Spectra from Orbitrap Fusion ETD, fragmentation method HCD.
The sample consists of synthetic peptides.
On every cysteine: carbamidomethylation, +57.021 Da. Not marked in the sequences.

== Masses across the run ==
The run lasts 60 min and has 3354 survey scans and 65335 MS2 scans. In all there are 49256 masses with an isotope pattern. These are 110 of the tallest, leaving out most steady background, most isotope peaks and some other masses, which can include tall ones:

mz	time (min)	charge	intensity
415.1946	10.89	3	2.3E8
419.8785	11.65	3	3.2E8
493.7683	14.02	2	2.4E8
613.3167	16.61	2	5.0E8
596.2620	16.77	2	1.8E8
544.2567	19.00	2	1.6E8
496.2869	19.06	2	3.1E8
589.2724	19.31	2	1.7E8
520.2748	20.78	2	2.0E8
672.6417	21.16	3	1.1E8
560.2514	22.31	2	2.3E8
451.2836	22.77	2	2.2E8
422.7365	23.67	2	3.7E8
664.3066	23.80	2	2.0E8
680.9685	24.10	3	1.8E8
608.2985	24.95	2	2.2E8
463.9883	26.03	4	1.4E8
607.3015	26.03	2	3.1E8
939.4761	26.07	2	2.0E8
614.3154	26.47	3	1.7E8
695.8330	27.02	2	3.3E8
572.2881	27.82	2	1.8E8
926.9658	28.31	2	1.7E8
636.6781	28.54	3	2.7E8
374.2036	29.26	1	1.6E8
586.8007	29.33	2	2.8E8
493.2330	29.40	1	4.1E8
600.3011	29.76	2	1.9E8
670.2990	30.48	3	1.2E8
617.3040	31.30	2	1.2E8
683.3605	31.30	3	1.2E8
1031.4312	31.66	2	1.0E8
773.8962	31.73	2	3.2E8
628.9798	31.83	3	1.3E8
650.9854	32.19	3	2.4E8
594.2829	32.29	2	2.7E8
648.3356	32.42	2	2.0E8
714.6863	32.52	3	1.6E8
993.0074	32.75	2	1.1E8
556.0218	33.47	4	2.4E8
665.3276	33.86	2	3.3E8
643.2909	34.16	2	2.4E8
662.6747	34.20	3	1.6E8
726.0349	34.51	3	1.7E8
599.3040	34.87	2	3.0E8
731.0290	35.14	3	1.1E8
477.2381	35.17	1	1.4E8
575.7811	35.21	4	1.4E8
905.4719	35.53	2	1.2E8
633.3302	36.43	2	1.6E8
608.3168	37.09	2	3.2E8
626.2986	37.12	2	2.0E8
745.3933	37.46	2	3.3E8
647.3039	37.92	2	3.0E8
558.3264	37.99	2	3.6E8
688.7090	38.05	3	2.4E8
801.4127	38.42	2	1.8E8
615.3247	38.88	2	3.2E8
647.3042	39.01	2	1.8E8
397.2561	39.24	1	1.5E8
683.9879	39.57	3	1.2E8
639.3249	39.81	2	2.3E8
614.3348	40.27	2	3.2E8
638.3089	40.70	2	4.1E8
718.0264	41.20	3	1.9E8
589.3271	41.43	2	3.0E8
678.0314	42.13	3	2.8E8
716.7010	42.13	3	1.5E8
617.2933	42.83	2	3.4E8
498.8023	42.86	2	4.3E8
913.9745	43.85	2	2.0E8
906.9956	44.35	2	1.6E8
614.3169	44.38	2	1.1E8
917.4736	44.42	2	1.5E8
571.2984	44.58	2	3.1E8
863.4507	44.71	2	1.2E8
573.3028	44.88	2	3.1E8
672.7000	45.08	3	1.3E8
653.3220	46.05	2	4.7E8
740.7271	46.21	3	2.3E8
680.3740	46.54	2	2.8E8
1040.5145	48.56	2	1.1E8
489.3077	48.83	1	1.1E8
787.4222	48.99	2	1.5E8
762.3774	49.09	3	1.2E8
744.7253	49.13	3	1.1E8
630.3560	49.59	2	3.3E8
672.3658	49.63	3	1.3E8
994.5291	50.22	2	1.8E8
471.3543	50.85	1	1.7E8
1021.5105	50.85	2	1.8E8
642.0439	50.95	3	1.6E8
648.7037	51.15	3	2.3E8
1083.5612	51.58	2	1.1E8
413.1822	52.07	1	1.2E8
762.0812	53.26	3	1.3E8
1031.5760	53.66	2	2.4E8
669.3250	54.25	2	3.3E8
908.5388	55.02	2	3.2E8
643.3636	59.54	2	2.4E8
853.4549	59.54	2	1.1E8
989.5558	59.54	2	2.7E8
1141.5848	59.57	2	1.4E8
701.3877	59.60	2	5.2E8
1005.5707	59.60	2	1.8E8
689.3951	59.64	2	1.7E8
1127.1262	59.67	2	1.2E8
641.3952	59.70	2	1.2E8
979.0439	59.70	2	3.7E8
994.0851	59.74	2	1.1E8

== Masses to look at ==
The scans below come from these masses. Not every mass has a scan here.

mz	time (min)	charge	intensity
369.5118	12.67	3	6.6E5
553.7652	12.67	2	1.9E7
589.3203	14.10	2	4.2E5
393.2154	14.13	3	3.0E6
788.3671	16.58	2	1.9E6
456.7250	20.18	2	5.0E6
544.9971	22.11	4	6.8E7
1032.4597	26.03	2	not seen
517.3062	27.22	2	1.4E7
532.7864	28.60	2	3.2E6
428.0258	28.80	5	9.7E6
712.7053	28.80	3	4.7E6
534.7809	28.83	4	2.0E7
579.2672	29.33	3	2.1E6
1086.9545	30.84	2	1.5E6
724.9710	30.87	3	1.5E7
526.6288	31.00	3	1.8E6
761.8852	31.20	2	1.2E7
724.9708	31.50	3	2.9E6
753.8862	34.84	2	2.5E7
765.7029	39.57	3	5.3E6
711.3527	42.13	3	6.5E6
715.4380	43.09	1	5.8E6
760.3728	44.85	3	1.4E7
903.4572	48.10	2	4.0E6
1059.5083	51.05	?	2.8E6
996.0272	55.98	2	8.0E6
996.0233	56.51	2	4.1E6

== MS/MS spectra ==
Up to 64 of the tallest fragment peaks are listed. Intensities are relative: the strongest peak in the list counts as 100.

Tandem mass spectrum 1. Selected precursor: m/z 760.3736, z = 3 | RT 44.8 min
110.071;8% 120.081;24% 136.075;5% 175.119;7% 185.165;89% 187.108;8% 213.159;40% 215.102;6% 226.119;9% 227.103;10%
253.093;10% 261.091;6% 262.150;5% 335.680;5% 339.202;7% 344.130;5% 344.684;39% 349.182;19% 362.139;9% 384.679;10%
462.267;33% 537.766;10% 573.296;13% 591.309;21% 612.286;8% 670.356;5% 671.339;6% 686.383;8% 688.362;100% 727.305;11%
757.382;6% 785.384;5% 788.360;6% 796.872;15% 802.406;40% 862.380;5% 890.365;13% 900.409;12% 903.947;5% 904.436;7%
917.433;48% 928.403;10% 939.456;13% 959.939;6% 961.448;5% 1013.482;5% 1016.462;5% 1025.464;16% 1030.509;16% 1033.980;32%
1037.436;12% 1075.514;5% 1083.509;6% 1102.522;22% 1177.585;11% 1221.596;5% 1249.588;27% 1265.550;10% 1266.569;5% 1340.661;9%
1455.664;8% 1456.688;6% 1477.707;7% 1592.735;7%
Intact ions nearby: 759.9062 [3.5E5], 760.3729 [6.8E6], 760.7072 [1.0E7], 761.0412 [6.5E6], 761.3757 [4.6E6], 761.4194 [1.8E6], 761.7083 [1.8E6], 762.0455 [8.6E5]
Interpreted peaks:
688.36	y6
185.17	a2
917.43	y8
213.16	b2
802.41	y7
344.68	y6++
462.27	y4
1033.98	y17++
1249.59	b10
120.08	immonium F
1102.52	b9
591.31	y5
349.18	y3
1030.51	y9
1025.46	y17-NH3++
796.87	y13++
573.30	y5-H2O
939.46	b8
900.41	y8-NH3
1177.59	y10
227.10	int(PE)
253.09	int(HD)
1340.66	y11
362.14	int(MET)
1455.66	y12
110.07	immonium H
175.12	y1
1477.71	b12
1592.74	y13
904.44	y15++ M+1
261.09	int(ME)
1456.69	y12 M+1
788.36	y13-NH3++
959.94	y16-NH3++
1083.51	y18++
671.34	y6-NH3
344.13	int(MET-H2O)
670.36	y6-H2O
136.08	immonium Y
262.15	y2
1013.48	y9-NH3
1221.60	a10
903.95	y15++
335.68	y6-H2O++
785.38	y7-NH3
Match: LVMETIHDYFIDNPEISSR
Posterior probability: 99%
Runners-up: -

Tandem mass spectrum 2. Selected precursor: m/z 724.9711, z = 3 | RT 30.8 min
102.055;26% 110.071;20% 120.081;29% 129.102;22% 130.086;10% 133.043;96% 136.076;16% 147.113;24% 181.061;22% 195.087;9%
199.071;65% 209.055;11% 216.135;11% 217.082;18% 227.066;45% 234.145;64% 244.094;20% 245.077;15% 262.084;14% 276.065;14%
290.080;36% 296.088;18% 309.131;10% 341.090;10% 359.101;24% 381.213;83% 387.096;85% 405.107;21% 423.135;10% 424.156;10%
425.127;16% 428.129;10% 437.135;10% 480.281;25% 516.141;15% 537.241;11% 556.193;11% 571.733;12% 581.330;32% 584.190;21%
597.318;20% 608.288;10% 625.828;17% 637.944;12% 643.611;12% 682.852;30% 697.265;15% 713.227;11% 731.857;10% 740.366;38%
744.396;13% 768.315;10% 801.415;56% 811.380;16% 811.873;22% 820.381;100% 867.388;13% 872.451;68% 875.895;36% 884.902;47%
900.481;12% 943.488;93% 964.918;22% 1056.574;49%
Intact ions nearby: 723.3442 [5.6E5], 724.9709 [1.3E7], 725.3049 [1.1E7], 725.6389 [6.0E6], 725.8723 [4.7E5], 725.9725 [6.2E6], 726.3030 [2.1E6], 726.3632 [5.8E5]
Interpreted peaks:
820.38	y15++
133.04	immonium C(cam)
943.49	y9
387.10	b3-H2O
381.21	y3
872.45	y8
234.15	y2
801.42	y7
1056.57	y10
884.90	y16++
227.07	b2-H2O
740.37	y14++
875.90	y16-H2O++
290.08	int(CE)
581.33	y5
682.85	y13++
120.08	immonium F
102.06	a1
480.28	y4
147.11	y1
964.92	y17++
129.10	y1-H2O
811.87	y15-NH3++
405.11	b3
110.07	immonium H
597.32	y11++
217.08	a2
625.83	y12++
136.08	immonium Y
811.38	y15-H2O++
516.14	b4-H2O
245.08	b2
276.07	int(DC)
262.08	int(CE-CO)
744.40	y6
643.61	y17+++
216.14	y2-H2O
130.09	y1-NH3
309.13	int(NGH)
731.86	y14-NH3++
424.16	int(DNGH)
195.09	int(GH)
Match: EDCECDNGHLAAGYTVFSK
Posterior probability: 99%
Runners-up: -

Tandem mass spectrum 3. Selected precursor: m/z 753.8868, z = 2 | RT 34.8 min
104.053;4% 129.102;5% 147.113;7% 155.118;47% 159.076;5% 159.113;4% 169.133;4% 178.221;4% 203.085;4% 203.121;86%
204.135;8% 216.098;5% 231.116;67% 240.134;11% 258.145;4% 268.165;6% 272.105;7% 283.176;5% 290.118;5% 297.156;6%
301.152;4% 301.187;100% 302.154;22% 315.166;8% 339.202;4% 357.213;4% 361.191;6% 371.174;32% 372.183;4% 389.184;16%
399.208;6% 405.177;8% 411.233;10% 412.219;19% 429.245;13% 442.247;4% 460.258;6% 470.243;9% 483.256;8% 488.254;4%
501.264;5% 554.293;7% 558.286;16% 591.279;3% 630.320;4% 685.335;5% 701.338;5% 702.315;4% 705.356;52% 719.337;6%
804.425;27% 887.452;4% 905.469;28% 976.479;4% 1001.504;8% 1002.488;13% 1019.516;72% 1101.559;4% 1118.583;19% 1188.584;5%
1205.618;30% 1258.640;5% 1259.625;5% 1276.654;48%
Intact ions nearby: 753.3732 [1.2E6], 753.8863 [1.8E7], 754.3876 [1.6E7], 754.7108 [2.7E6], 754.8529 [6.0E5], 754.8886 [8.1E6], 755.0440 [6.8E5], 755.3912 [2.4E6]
Interpreted peaks:
301.19	y3
203.12	a2
1019.52	y9
231.12	b2
705.36	y6
1276.65	y12
371.17	b4-H2O
1205.62	y11
905.47	y8
804.43	y7
302.15	b3
412.22	y4-NH3
1118.58	y10
389.18	b4
558.29	y5
1002.49	y9-NH3
429.25	y4
240.13	int(ASV-H2O)
411.23	y4-H2O
470.24	b5-H2O
204.14	y2
315.17	int(VNT)
1001.50	y9-H2O
405.18	int(FEQ)
147.11	y1
272.11	int(MAS-H2O)
361.19	a4
460.26	a5
297.16	int(VNT-H2O)
1258.64	y12-H2O
685.34	b7-H2O
1259.63	y12-NH3
290.12	int(MAS)
283.18	y3-H2O
216.10	int(NT)
129.10	y1-H2O
159.08	int(AS)
258.15	int(ASV)
630.32	y12-NH3++
1101.56	y10-NH3
203.09	int(MA)
104.05	immonium M
488.25	b5
301.15	int(SVN)
372.18	int(ASVN)
Match: VMASVNTVFEQPGK
Posterior probability: 99%
Runners-up: -

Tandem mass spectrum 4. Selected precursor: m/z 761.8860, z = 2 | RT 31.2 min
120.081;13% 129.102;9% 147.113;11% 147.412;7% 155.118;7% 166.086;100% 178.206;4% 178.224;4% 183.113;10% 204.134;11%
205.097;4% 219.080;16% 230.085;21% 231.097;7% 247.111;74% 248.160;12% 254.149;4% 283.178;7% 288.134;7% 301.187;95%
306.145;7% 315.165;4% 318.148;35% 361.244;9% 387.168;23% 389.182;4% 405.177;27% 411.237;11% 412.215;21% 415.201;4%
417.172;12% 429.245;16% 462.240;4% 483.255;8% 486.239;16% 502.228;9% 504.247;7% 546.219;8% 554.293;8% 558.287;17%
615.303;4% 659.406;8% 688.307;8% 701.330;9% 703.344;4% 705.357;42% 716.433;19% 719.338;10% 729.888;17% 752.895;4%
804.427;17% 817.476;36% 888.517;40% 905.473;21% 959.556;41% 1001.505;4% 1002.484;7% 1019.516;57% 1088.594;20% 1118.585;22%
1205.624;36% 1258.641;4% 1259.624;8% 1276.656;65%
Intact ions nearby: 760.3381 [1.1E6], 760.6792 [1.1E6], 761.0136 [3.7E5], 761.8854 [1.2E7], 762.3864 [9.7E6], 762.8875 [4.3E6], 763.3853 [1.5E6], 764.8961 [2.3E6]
Against scan 3, the neutral mass is about 16.00 Da heavier. The peaks in common include scan 3's y5, y6, y7, y8, y9, y10, y11 and y12. Moved by the same mass: scan 3's b2 to 247.11, b3 to 318.15, b4 to 405.18, b5 to 504.25.
Interpreted peaks:
301.19	y3
247.11	b2
1276.66	y12
1019.52	y9
705.36	y6
1205.62	y11
318.15	b3
405.18	b4
387.17	b4-H2O
1118.59	y10
905.47	y8
412.22	y4-NH3
729.89	prec-CH4SO++
804.43	y7
558.29	y5
429.25	y4
219.08	int(M[Oxidation]A)
486.24	b5-H2O
120.08	immonium F
411.24	y4-H2O
147.11	y1
204.13	y2
183.11	b2-CH4SO
719.34	b7
701.33	b7-H2O
129.10	y1-H2O
502.23	int(FEQP)
554.29	b6-CH4SO
1259.62	y12-NH3
504.25	b5
283.18	y3-H2O
1002.48	y9-NH3
1001.51	y9-H2O
315.17	int(VNT)
1258.64	y12-H2O
254.15	b3-CH4SO
703.34	y13-H2O++
462.24	int(NTVF)
Match: VM[Oxidation]ASVNTVFEQPGK
Posterior probability: 99%
Runners-up: -

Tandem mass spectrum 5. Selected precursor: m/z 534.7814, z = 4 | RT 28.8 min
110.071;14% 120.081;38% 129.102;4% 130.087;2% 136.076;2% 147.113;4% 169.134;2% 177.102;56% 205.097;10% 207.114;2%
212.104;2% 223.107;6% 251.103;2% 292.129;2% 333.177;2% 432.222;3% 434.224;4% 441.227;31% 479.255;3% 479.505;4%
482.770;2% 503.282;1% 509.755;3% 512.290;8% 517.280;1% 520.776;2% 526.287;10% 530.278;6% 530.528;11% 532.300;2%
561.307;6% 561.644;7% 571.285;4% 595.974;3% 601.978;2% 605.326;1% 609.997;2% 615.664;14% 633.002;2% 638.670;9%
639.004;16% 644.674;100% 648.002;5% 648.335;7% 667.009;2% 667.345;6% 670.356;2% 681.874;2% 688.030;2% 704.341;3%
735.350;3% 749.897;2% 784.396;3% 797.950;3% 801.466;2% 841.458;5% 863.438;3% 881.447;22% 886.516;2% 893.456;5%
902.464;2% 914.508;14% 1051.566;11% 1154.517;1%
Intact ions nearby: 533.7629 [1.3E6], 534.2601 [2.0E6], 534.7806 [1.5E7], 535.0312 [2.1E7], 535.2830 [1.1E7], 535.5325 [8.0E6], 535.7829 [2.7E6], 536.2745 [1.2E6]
Interpreted peaks:
644.67	y17+++
177.10	a2
120.08	immonium F
441.23	y8++
881.45	y8
615.66	y16+++
110.07	immonium H
530.53	prec-NH3++++
205.10	b2
561.64	y15+++ M+1
530.28	prec-H2O++++
561.31	y15+++
223.11	int(SY-CO)
893.46	b16-H2O++
841.46	y15++
129.10	y1-H2O
434.22	y4
147.11	y1
571.29	y5
784.40	y7
797.95	y14++
509.76	y9++
863.44	y8-H2O
432.22	y8-H2O++
532.30	y14+++
670.36	y6
130.09	y1-NH3
251.10	int(SY)
333.18	y3
902.46	b16++
136.08	immonium Y
601.98	b16+++
292.13	b3
212.10	int(PN)
Match: GFSYSPRLPLHPNVHTGEK
Posterior probability: 99%
Runners-up: -

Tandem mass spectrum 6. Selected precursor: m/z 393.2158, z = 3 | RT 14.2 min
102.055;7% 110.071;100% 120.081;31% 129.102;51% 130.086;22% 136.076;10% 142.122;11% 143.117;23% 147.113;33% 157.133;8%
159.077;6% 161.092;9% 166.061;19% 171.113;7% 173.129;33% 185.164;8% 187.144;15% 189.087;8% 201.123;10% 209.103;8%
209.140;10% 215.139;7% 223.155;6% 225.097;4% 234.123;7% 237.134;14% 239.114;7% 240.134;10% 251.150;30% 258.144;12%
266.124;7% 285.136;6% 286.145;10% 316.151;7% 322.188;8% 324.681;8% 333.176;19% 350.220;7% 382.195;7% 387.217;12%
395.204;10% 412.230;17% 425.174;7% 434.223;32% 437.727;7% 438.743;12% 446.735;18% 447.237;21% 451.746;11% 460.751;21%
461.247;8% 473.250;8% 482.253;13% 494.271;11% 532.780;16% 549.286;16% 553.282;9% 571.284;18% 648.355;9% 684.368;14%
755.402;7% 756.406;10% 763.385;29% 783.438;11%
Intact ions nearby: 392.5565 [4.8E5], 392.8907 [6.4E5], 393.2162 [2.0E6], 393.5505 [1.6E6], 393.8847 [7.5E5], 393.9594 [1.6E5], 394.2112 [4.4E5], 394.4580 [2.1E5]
Interpreted peaks:
110.07	immonium H
129.10	y1-H2O
147.11	y1
763.39	y6
130.09	y1-NH3
412.23	y3
549.29	y4
532.78	y9++
187.14	a2
482.25	y8++
438.74	y7++
258.14	y2-NH3
395.20	y3-NH3
648.36	y5
324.68	y5++
473.25	y8-H2O++
316.15	int(SLD)
215.14	b2
382.20	y6++
Match: LTSLDVHHQK
Posterior probability: 99%
Runners-up: -

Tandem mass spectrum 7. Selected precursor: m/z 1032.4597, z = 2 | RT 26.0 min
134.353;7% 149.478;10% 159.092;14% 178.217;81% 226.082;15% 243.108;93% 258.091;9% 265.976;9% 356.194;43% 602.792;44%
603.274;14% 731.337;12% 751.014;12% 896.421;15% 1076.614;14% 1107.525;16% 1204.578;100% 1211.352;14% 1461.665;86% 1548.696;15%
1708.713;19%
Interpreted peaks:
1204.58	y12
243.11	b2
1461.67	y14
602.79	y12++
356.19	b3
1708.71	y16
1107.53	y11
896.42	y9
226.08	b2-NH3
1548.70	y15
731.34	y14++
258.09	int(PC)
Match: NQICSPCPPNSFSSAGGQR
Posterior probability: 90%
Runners-up: -

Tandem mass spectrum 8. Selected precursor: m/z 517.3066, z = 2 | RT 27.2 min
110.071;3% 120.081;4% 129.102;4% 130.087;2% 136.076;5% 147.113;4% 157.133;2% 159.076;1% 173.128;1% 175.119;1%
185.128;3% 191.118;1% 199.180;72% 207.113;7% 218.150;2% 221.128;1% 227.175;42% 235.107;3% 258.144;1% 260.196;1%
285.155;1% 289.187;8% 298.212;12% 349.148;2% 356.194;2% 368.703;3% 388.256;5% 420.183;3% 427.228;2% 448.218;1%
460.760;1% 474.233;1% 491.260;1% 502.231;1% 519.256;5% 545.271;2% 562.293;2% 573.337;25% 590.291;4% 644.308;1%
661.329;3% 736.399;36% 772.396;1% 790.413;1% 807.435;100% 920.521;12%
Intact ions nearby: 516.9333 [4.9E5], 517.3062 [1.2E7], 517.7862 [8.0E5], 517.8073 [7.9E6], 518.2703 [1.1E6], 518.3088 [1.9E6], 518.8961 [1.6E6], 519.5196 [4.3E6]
Interpreted peaks:
807.44	y8
199.18	a2
227.18	b2
736.40	y7
573.34	y6
920.52	y9
298.21	b3
289.19	y3
207.11	int(AY-CO)
136.08	immonium Y
388.26	y4
129.10	y1-H2O
147.11	y1
185.13	int(LA)
368.70	y7++
420.18	int(AYGQ)
235.11	int(AY)
157.13	int(LA-CO)
218.15	y2
349.15	int(YGQ)
130.09	y1-NH3
356.19	int(GQVA)
790.41	y8-NH3
460.76	y9++
285.16	int(GQV)
448.22	int(YGQV)
Match: LLAYGQVAAK
Posterior probability: 99%
Runners-up: -

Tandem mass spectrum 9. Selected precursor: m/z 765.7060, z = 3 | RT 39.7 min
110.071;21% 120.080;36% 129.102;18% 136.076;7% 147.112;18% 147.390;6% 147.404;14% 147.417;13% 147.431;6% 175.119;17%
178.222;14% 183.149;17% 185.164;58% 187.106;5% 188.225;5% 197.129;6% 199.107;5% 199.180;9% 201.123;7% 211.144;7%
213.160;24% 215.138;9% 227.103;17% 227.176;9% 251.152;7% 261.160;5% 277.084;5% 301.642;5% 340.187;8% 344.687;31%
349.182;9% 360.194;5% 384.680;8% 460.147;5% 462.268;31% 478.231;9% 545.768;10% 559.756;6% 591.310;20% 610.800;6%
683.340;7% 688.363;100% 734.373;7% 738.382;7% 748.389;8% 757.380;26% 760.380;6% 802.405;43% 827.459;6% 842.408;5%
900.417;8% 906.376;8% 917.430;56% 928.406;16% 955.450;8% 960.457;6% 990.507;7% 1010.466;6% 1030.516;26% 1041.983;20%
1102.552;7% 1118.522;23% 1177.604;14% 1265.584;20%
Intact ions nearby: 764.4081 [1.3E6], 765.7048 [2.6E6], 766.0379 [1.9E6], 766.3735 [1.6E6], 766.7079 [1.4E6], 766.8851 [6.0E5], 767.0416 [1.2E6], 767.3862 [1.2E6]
Relative to scan 1, this peptide measures about 16.00 Da heavier. Shared peaks include that scan's y3, y4, y5, y6, y6++, y7, y8 and y9. Moved by the same mass, divided by the ion's charge: scan 1's b8 to 955.45, b9 to 1118.52, b10 to 1265.58, y17++ to 1041.98.
Interpreted peaks:
688.36	y6
185.16	a2
917.43	y8
802.41	y7
120.08	immonium F
462.27	y4
344.69	y6++
1030.52	y9
213.16	b2
1118.52	b9
110.07	immonium H
1265.58	b10
1041.98	y17++
591.31	y5
175.12	y1
227.10	int(PE)
478.23	b8++
349.18	y3
215.14	int(TI)
900.42	y8-NH3
955.45	b8
340.19	int(PEI)
201.12	int(IS)
251.15	int(IH)
136.08	immonium Y
197.13	int(TI-H2O)
559.76	b9++
277.08	int(M[Oxidation]E)
360.19	b3
261.16	int(FI)
199.11	int(PE-CO)
Match: LVM[Oxidation]ETIHDYFIDNPEISSR
Posterior probability: 99%
Runners-up: -

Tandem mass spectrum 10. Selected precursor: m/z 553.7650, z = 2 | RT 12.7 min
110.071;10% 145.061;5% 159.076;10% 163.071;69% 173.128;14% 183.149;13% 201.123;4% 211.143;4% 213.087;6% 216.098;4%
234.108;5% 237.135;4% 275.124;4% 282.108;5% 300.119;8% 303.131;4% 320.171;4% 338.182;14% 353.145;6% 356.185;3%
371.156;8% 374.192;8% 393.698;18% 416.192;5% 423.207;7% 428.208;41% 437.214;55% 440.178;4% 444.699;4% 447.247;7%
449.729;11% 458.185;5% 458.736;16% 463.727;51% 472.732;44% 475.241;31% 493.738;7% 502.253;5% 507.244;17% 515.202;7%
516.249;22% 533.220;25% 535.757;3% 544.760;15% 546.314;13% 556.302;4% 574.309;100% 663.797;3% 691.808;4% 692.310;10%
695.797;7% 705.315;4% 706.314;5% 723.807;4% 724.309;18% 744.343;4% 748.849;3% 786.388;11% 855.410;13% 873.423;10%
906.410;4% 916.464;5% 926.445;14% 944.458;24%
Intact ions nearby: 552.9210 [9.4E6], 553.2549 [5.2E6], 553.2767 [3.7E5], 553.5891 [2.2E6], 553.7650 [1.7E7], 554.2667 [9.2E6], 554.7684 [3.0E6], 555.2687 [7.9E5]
Interpreted peaks:
574.31	b5
163.07	y2
437.21	b8++
463.73	b9-H2O++
472.73	b9++
428.21	b8-H2O++
475.24	b4
533.22	y6
944.46	b9
516.25	b10++
393.70	b7++
507.24	b10-H2O++
544.76	prec-H2O++
173.13	a2
926.45	b9-H2O
338.18	b3
546.31	a5
855.41	b8-H2O
786.39	b7
873.42	b8
110.07	immonium H
159.08	int(SA)
371.16	int(PDSA)
300.12	int(PDS)
374.19	int(HHV)
447.25	a4
213.09	int(PD)
458.19	int(PDSAS)
916.46	a9
282.11	int(PDS-H2O)
145.06	y2-H2O
234.11	y3
216.10	y3-H2O
906.41	y9
320.17	b3-H2O
303.13	y4-H2O
201.12	b2
237.14	int(HV)
556.30	b5-H2O
275.12	int(HH)
444.70	y9-H2O++
Match: SLHHVPDSASG
Posterior probability: 99%
Runners-up: -

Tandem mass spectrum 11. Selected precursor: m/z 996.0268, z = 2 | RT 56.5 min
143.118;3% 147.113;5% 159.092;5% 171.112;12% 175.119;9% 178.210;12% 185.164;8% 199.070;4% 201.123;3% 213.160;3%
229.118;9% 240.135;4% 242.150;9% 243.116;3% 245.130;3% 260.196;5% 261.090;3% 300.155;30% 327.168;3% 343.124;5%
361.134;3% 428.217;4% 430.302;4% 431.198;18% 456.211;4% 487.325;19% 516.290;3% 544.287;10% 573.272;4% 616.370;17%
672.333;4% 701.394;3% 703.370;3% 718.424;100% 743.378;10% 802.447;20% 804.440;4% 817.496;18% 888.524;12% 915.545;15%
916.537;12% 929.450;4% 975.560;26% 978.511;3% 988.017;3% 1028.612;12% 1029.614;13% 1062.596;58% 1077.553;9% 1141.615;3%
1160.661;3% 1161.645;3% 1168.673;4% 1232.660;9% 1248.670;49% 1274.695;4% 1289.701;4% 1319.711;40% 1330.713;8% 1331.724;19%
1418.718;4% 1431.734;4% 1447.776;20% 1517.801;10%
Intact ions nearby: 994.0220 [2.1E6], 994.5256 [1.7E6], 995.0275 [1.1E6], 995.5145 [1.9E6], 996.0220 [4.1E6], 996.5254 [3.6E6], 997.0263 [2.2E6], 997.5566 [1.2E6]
Interpreted peaks:
718.42	y6
1062.60	y10
1248.67	y11
1319.71	y12
975.56	y9
1447.78	y13
431.20	b4
817.50	y7
888.52	y8
171.11	int(AV)
743.38	b7
544.29	b5
175.12	y1
242.15	int(LQ)
229.12	b2
159.09	immonium W
672.33	b6
929.45	b8
516.29	a5
701.39	y6-NH3
261.09	int(EM)
201.12	a2
143.12	int(AV-CO)
Match: VEMALQAWSSAVPLSFVR
Posterior probability: 98%
Runners-up: -

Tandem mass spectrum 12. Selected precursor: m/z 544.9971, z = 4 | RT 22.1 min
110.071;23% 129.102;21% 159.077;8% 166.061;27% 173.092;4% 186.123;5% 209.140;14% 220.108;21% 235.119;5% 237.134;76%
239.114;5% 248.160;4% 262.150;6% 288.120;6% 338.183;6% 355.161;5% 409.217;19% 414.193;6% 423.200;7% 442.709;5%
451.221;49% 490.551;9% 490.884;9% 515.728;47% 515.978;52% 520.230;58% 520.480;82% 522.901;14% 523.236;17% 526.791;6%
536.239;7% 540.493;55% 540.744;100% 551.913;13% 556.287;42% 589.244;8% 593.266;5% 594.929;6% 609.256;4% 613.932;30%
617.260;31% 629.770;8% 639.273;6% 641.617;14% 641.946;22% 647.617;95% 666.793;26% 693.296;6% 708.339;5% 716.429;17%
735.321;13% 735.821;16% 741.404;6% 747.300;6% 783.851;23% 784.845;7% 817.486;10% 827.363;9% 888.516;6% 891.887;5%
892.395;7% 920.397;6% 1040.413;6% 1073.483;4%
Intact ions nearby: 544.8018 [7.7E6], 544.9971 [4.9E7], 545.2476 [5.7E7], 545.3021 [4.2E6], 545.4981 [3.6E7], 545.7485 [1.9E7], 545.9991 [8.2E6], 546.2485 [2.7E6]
Interpreted peaks:
540.74	prec-NH3++++
647.62	y17+++
520.48	y18++++ M+1
237.13	b2
520.23	y18++++
540.49	prec-H2O++++
451.22	y7++
556.29	y4
617.26	y10++
613.93	y16+++
666.79	y11++
783.85	y13++
110.07	immonium H
409.22	y3
523.24	y13+++ M+1
735.82	y12++ M+1
209.14	a2
522.90	y13+++
735.32	y12++
551.91	y14+++
490.88	y12+++ M+1
490.55	y12+++
827.36	y14++
159.08	int(TG)
629.77	b12-H2O++
423.20	b8++
892.40	y15++ M+1
920.40	y16++
262.15	y2
693.30	y18+++
414.19	b8-H2O++
594.93	y15+++
639.27	b17+++
288.12	int(TGE)
747.30	b14++
741.40	y6
338.18	b3
239.11	int(HT)
593.27	b6-H2O
186.12	int(GK)
235.12	int(PH)
891.89	y15++
442.71	y7-NH3++
1073.48	y9
Match: VHTGESPHVCGDCGKFFSR
Posterior probability: 99%
Runners-up: -

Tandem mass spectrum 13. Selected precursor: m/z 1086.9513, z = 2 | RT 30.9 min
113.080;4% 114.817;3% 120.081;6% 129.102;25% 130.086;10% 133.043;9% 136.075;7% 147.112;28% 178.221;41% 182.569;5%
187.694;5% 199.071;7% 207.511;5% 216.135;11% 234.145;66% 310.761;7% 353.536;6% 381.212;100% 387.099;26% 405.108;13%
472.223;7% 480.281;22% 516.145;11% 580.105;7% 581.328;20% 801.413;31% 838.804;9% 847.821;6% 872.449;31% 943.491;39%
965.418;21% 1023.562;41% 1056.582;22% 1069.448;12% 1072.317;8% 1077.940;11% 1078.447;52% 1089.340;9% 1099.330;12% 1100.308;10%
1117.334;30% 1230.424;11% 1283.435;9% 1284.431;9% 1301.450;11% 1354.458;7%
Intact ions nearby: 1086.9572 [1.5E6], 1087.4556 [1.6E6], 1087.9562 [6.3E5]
The same neutral mass as scan 2, in a different charge state and at about the same time. Shared peaks include scan 2's y2, y3, y4, y5, y7, y8, y9 and y10.
Interpreted peaks:
381.21	y3
234.15	y2
1078.45	prec-NH3++
943.49	y9
801.41	y7
872.45	y8
1117.33	b9
147.11	y1
387.10	b3-H2O
129.10	y1-H2O
480.28	y4
1056.58	y10
581.33	y5
405.11	b3
1230.42	b10
516.15	b4-H2O
1301.45	b11
1077.94	prec-H2O++
216.14	y2-H2O
130.09	y1-NH3
1100.31	b9-NH3
1284.43	b11-NH3
133.04	immonium C(cam)
1283.44	b11-H2O
1089.34	a9
838.80	b15-NH3++
136.08	immonium Y
120.08	immonium F
Match: EDCECDNGHLAAGYTVFSK
Posterior probability: 99%
Runners-up: -

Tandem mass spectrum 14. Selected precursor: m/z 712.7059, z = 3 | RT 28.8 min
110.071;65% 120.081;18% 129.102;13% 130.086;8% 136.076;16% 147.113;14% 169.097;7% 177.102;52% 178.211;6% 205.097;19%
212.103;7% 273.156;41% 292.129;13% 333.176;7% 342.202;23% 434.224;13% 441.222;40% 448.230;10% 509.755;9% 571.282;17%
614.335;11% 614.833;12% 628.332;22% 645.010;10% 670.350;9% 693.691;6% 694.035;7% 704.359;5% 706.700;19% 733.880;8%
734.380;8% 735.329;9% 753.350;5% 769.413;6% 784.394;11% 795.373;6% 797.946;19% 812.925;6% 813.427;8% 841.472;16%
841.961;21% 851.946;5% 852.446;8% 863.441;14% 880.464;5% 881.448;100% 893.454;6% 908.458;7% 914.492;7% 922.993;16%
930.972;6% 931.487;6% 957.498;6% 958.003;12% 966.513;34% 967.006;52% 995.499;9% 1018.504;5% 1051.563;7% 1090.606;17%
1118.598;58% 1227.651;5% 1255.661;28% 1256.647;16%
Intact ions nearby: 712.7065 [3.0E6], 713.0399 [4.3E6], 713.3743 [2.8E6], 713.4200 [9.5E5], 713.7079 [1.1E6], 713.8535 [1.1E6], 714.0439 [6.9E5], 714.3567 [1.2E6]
The same neutral mass as scan 5, in a different charge state and at about the same time. Recurring here: that scan's y4, y5, y6, y7, y8, y8++, y9++ and y14++.
Interpreted peaks:
881.45	y8
110.07	immonium H
1118.60	b10
177.10	a2
967.01	y17++ M+1
441.22	y8++
966.51	y17++
1255.66	b11
628.33	b11++
205.10	b2
797.95	y14++
706.70	prec-H2O+++
120.08	immonium F
571.28	y5
1090.61	a10
922.99	y16++
136.08	immonium Y
1256.65	b11 M+1
863.44	y8-H2O
147.11	y1
434.22	y4
129.10	y1-H2O
292.13	b3
958.00	y17-NH3++
614.83	y11++
784.39	y7
448.23	int(HPNV)
670.35	y6
509.76	y9++
995.50	b18++
734.38	b13++ M+1
852.45	b15++ M+1
733.88	b13++
130.09	y1-NH3
333.18	y3
212.10	int(PN)
694.04	y18+++ M+1
908.46	b8
893.45	b16-H2O++
957.50	y17-H2O++
930.97	b17++
795.37	b7
693.69	y18+++
931.49	b17++ M+1
1227.65	a11
1018.50	y9
851.95	b15++
880.46	a8
Match: GFSYSPRLPLHPNVHTGEK
Posterior probability: 99%
Runners-up: -

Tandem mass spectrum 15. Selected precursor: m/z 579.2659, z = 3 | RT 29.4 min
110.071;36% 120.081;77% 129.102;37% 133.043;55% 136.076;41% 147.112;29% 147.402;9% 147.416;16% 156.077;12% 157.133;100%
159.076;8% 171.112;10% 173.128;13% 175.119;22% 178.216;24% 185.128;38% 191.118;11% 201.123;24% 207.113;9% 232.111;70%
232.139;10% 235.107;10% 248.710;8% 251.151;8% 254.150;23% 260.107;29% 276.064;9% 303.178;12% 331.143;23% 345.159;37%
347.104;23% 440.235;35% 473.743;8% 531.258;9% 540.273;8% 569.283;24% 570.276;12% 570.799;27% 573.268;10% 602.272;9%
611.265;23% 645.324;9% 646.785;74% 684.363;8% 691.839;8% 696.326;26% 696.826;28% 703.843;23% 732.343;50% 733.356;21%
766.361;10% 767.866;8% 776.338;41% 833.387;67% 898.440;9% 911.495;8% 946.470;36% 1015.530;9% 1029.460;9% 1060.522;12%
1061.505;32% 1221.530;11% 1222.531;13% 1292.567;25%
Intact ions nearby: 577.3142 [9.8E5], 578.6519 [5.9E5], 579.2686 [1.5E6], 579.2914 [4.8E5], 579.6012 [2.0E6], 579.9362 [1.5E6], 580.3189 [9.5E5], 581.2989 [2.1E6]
Interpreted peaks:
157.13	a2
646.79	y10++
232.11	int(CV-CO)
833.39	y6
133.04	immonium C(cam)
732.34	y5
136.08	immonium Y
776.34	y12++
185.13	b2
345.16	b3
110.07	immonium H
946.47	y7
440.24	y3
1061.51	y8
260.11	int(CV)
696.83	y11++ M+1
696.33	y11++
1292.57	y10
569.28	y4
611.27	y9++
331.14	int(CVA)
347.10	int(ACD)
175.12	y1
733.36	y5 M+1
1222.53	y9 M+1
303.18	y2
1221.53	y9
171.11	int(VA)
573.27	prec-H2O+++
531.26	y8++
276.06	int(CD)
602.27	y9-H2O++
473.74	y7++
Match: ALCVACDLTYEHQR
Posterior probability: 99%
Runners-up: -

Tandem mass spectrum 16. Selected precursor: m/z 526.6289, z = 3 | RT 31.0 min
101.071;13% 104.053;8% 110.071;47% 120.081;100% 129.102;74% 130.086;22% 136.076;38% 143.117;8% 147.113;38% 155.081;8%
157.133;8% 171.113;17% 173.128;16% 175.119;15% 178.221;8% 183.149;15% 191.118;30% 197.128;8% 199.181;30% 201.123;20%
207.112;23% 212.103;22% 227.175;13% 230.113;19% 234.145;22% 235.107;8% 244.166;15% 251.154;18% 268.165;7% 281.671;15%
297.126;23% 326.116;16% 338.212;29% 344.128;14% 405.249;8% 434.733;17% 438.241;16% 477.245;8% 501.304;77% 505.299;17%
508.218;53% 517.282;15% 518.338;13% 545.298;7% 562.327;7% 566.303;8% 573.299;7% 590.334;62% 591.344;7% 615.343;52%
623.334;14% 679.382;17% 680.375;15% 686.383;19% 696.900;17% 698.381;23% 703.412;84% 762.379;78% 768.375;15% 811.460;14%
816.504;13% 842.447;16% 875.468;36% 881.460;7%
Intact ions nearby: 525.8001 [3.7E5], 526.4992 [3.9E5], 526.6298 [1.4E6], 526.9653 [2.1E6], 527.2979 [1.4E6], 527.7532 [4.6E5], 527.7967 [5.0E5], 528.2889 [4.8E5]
Interpreted peaks:
703.41	b6
762.38	y7
501.30	y5
129.10	y1-H2O
590.33	b5
615.34	y6
136.08	immonium Y
147.11	y1
875.47	y8
199.18	int(LI-CO)
698.38	y7-CH4SO
130.09	y1-NH3
212.10	int(NP)
234.15	y2
201.12	int(IS)
686.38	b6-NH3
251.15	y5++
696.90	y12++
505.30	prec-CH4SO+++
171.11	int(GI)
438.24	y8++
173.13	int(IS-CO)
811.46	y8-CH4SO
227.18	int(LI)
518.34	int(KYLI)
101.07	immonium Q
816.50	b7
104.05	immonium M
143.12	int(GI-CO)
155.08	int(PG)
405.25	int(KYL)
477.25	b4
573.30	b5-NH3
268.17	int(PGI)
591.34	b5 M+1
562.33	a5
Match: GQKYLIIM[Oxidation]NPGISK
Posterior probability: 99%
Runners-up: -

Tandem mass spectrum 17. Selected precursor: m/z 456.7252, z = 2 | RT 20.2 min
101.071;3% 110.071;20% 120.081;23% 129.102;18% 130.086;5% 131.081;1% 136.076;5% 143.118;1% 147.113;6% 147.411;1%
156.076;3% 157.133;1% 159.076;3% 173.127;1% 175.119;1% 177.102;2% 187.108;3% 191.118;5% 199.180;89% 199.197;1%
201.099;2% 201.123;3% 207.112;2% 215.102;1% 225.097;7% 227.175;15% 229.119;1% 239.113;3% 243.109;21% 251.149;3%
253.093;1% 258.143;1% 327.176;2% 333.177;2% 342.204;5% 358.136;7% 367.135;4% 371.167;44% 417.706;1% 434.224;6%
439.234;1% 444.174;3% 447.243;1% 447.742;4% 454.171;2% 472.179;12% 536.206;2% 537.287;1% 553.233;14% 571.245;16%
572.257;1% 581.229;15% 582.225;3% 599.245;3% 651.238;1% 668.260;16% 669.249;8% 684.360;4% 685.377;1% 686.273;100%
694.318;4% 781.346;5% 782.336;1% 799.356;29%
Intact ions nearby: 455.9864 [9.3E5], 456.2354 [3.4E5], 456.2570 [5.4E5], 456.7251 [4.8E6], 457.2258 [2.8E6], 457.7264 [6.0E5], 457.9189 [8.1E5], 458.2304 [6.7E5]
Interpreted peaks:
686.27	y6
199.18	a2
799.36	y7
243.11	y2
110.07	immonium H
668.26	y6-H2O
571.25	y5
227.18	b2
553.23	y5-H2O
472.18	y4
669.25	y6-NH3
225.10	y2-H2O
358.14	y3
781.35	y7-H2O
342.20	b3
367.14	int(NDH)
444.17	int(DVND)
187.11	int(DV-CO)
201.12	int(ID-CO)
454.17	y4-H2O
782.34	y7-NH3
253.09	int(DH)
572.26	y5 M+1
215.10	int(DV)
229.12	int(ID)
Match: IIDVNDHS
Posterior probability: 99%
Runners-up: -

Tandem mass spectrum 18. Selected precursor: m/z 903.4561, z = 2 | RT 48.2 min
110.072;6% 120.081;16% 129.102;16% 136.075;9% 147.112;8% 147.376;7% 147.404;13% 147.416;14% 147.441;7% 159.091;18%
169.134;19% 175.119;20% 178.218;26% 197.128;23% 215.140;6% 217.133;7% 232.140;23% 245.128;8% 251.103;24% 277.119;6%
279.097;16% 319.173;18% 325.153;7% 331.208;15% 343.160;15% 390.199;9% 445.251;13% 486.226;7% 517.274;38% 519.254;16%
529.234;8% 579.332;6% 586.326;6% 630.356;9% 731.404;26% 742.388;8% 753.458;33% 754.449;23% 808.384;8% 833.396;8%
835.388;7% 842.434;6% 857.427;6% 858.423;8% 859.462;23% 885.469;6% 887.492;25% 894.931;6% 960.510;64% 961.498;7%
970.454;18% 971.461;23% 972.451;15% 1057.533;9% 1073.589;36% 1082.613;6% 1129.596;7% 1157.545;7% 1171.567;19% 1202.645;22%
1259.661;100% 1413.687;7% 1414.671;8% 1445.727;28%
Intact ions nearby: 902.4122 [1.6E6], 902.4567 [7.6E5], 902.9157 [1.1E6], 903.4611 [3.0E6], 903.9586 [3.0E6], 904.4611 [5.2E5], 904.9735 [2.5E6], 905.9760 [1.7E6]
Interpreted peaks:
1259.66	y12
960.51	y9
517.27	y5
1073.59	y10
1445.73	y13
731.40	y7
197.13	int(LT-H2O)
232.14	y2
859.46	y8
1202.65	y11
175.12	y1
159.09	immonium W
343.16	b4-H2O
331.21	y3
630.36	y6
529.23	b5-H2O
961.50	y9 M+1
215.14	int(LT)
842.43	y8-NH3
894.93	prec-NH3++
Match: ATSTWGELTQTLGEVGR
Posterior probability: 99%
Runners-up: -

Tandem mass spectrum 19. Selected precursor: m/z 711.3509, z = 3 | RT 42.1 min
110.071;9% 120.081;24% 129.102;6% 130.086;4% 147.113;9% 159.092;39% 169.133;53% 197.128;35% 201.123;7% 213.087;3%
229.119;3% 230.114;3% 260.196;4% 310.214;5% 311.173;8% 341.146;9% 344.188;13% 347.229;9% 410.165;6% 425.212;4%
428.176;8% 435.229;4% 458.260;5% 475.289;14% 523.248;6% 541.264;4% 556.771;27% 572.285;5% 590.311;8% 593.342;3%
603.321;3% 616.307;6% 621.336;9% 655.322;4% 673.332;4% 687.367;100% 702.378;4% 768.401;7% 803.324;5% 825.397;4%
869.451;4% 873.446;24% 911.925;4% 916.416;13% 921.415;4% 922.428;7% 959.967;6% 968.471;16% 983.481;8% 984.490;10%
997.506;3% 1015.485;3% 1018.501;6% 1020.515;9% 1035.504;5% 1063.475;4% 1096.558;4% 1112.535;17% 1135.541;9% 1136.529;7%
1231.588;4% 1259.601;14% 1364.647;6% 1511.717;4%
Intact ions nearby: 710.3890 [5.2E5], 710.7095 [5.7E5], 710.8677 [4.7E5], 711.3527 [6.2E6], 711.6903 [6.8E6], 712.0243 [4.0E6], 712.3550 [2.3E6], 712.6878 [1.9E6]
Interpreted peaks:
687.37	y6
169.13	a2
159.09	immonium W
197.13	b2
556.77	b10++
873.45	y7
120.08	immonium F
1112.54	b10
968.47	y16++
1259.60	b11
475.29	y4
344.19	y6++
1020.52	y8
621.34	b6
147.11	y1
1135.54	y9
341.15	int(PDQ)
347.23	y3
110.07	immonium H
428.18	int(PDQS)
311.17	b6++
590.31	y5
201.12	int(IS)
768.40	b7
1136.53	y9 M+1
1364.65	y11
129.10	y1-H2O
310.21	b3
458.26	y4-NH3
425.21	int(ISSH)
869.45	b8
435.23	b8++
1511.72	y12
911.93	y15++
130.09	y1-NH3
541.26	int(PDQSI)
260.20	y2
603.32	b6-H2O
593.34	a6
230.11	int(TQ)
213.09	int(PD)
997.51	b9
Match: PVISSHFTQDFWPDQSIK
Posterior probability: 99%
Runners-up: -

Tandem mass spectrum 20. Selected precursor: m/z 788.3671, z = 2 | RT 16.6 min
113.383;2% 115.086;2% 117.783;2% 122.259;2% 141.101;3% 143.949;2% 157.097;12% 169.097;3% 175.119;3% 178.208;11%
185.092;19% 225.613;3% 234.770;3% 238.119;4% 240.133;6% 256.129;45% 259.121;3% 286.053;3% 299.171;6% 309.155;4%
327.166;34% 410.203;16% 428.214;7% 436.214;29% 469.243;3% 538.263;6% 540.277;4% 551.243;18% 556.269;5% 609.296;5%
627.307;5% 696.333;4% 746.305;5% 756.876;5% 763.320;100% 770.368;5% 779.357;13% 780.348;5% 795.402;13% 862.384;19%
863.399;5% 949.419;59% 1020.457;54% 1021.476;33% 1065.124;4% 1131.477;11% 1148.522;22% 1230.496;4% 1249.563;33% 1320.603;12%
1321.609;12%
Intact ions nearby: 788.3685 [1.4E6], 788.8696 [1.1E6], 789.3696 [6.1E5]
Interpreted peaks:
763.32	y7
949.42	y9
1020.46	y10
256.13	b3
327.17	b4
1249.56	y12
1021.48	y10 M+1
436.21	y4
1148.52	y11
862.38	y8
185.09	b2
551.24	y5
410.20	b5-H2O
779.36	prec-H2O++
795.40	b9-H2O
157.10	a2
1321.61	y13 M+1
1320.60	y13
1131.48	y11-NH3
428.21	b5
299.17	a4
240.13	int(PAA)
538.26	b6-H2O
556.27	b6
627.31	b7
863.40	y8 M+1
609.30	b7-H2O
238.12	b3-H2O
540.28	int(PAATQA)
309.16	b4-H2O
141.10	int(PA-CO)
469.24	int(PAATQ)
169.10	int(PA)
175.12	y1
Match: SPAATQASVPDDSSSR
Posterior probability: 99%
Runners-up: -

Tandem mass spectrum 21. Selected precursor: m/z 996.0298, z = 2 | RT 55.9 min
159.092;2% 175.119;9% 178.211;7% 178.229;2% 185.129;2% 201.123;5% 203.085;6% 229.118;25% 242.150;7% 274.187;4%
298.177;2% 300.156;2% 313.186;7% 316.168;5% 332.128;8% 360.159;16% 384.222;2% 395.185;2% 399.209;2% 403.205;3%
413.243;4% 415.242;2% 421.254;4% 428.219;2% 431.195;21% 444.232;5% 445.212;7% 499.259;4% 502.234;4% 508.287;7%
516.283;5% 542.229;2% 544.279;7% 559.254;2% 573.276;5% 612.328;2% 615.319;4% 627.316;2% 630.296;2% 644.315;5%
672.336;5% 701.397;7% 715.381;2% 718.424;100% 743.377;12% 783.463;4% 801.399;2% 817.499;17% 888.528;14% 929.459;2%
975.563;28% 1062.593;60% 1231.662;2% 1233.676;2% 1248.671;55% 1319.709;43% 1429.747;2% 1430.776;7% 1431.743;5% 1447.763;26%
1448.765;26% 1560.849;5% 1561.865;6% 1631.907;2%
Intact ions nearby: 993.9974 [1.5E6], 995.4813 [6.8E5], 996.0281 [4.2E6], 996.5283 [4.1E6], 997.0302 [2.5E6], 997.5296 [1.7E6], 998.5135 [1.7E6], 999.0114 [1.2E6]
The same precursor as scan 11. The peaks in common include that scan's y6, y7, y8, y9, y10, y11, y12 and y13.
Interpreted peaks:
718.42	y6
1062.59	y10
1248.67	y11
1319.71	y12
975.56	y9
1448.77	y13 M+1
1447.76	y13
229.12	b2
431.20	b4
817.50	y7
360.16	b3
888.53	y8
743.38	b7
175.12	y1
332.13	int(EMA)
544.28	b5
508.29	y4
445.21	int(EMAL)
242.15	int(LQ)
313.19	int(ALQ)
701.40	y6-NH3
1561.87	y14 M+1
203.09	int(MA)
1560.85	y14
672.34	b6
316.17	int(MAL)
444.23	int(MALQ)
201.12	a2
516.28	a5
274.19	y2
499.26	int(LQAW)
421.25	y3
403.21	a4
929.46	b8
384.22	int(ALQA)
1429.75	y13-H2O
185.13	int(AL)
715.38	y13-H2O++
159.09	immonium W
298.18	int(PLS)
Match: VEMALQAWSSAVPLSFVR
Posterior probability: 99%
Runners-up: -

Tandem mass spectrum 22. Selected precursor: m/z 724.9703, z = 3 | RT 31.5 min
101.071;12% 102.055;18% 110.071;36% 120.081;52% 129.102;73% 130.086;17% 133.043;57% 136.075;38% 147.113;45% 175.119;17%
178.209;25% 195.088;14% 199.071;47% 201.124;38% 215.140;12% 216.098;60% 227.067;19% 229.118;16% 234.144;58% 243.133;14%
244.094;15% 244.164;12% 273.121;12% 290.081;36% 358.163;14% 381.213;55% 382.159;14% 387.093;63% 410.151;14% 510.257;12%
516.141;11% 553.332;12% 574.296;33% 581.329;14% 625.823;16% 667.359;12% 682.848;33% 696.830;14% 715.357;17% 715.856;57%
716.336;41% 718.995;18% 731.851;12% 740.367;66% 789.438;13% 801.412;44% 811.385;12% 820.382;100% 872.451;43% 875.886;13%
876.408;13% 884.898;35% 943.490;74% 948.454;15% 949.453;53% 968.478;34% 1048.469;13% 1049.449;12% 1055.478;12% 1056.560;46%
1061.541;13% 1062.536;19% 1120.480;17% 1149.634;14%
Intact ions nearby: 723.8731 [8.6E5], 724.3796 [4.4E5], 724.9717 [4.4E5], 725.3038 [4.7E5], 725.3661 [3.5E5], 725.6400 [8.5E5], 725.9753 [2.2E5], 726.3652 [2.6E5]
Same neutral mass as scan 13, in a different charge state. The peaks in common include that scan's y1, y2, y3, y5, y7, y8, y9 and y10.
Interpreted peaks:
820.38	y15++
943.49	y9
129.10	y1-H2O
740.37	y14++
387.09	b3-H2O
234.14	y2
133.04	immonium C(cam)
381.21	y3
120.08	immonium F
1056.56	y10
147.11	y1
801.41	y7
872.45	y8
136.08	immonium Y
201.12	int(TV)
110.07	immonium H
290.08	int(CE)
884.90	y16++
682.85	y13++
227.07	b2-H2O
102.06	a1
130.09	y1-NH3
625.82	y12++
195.09	int(GH)
581.33	y5
875.89	y16-H2O++
811.39	y15-H2O++
731.85	y14-NH3++
516.14	b4-H2O
Match: EDCECDNGHLAAGYTVFSK
Posterior probability: 99%
Runners-up: -

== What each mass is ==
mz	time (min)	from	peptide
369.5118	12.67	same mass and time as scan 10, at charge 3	SLHHVPDSASG
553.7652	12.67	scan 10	SLHHVPDSASG
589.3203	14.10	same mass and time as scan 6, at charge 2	LTSLDVHHQK
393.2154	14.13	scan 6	LTSLDVHHQK
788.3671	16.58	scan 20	SPAATQASVPDDSSSR
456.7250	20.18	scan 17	IIDVNDHS
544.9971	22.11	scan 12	VHTGESPHVCGDCGKFFSR
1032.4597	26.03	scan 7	NQICSPCPPNSFSSAGGQR
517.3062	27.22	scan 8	LLAYGQVAAK
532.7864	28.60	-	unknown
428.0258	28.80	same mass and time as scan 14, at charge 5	GFSYSPRLPLHPNVHTGEK
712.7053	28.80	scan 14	GFSYSPRLPLHPNVHTGEK
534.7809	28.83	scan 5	GFSYSPRLPLHPNVHTGEK
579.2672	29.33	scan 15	ALCVACDLTYEHQR
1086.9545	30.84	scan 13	EDCECDNGHLAAGYTVFSK
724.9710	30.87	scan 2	EDCECDNGHLAAGYTVFSK
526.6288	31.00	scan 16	GQKYLIIM[Oxidation]NPGISK
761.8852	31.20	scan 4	VM[Oxidation]ASVNTVFEQPGK
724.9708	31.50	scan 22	EDCECDNGHLAAGYTVFSK
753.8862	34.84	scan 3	VMASVNTVFEQPGK
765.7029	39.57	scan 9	LVM[Oxidation]ETIHDYFIDNPEISSR
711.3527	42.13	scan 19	PVISSHFTQDFWPDQSIK
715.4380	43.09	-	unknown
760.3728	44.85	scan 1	LVMETIHDYFIDNPEISSR
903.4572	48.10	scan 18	ATSTWGELTQTLGEVGR
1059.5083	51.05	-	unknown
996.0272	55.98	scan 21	VEMALQAWSSAVPLSFVR
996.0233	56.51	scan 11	VEMALQAWSSAVPLSFVR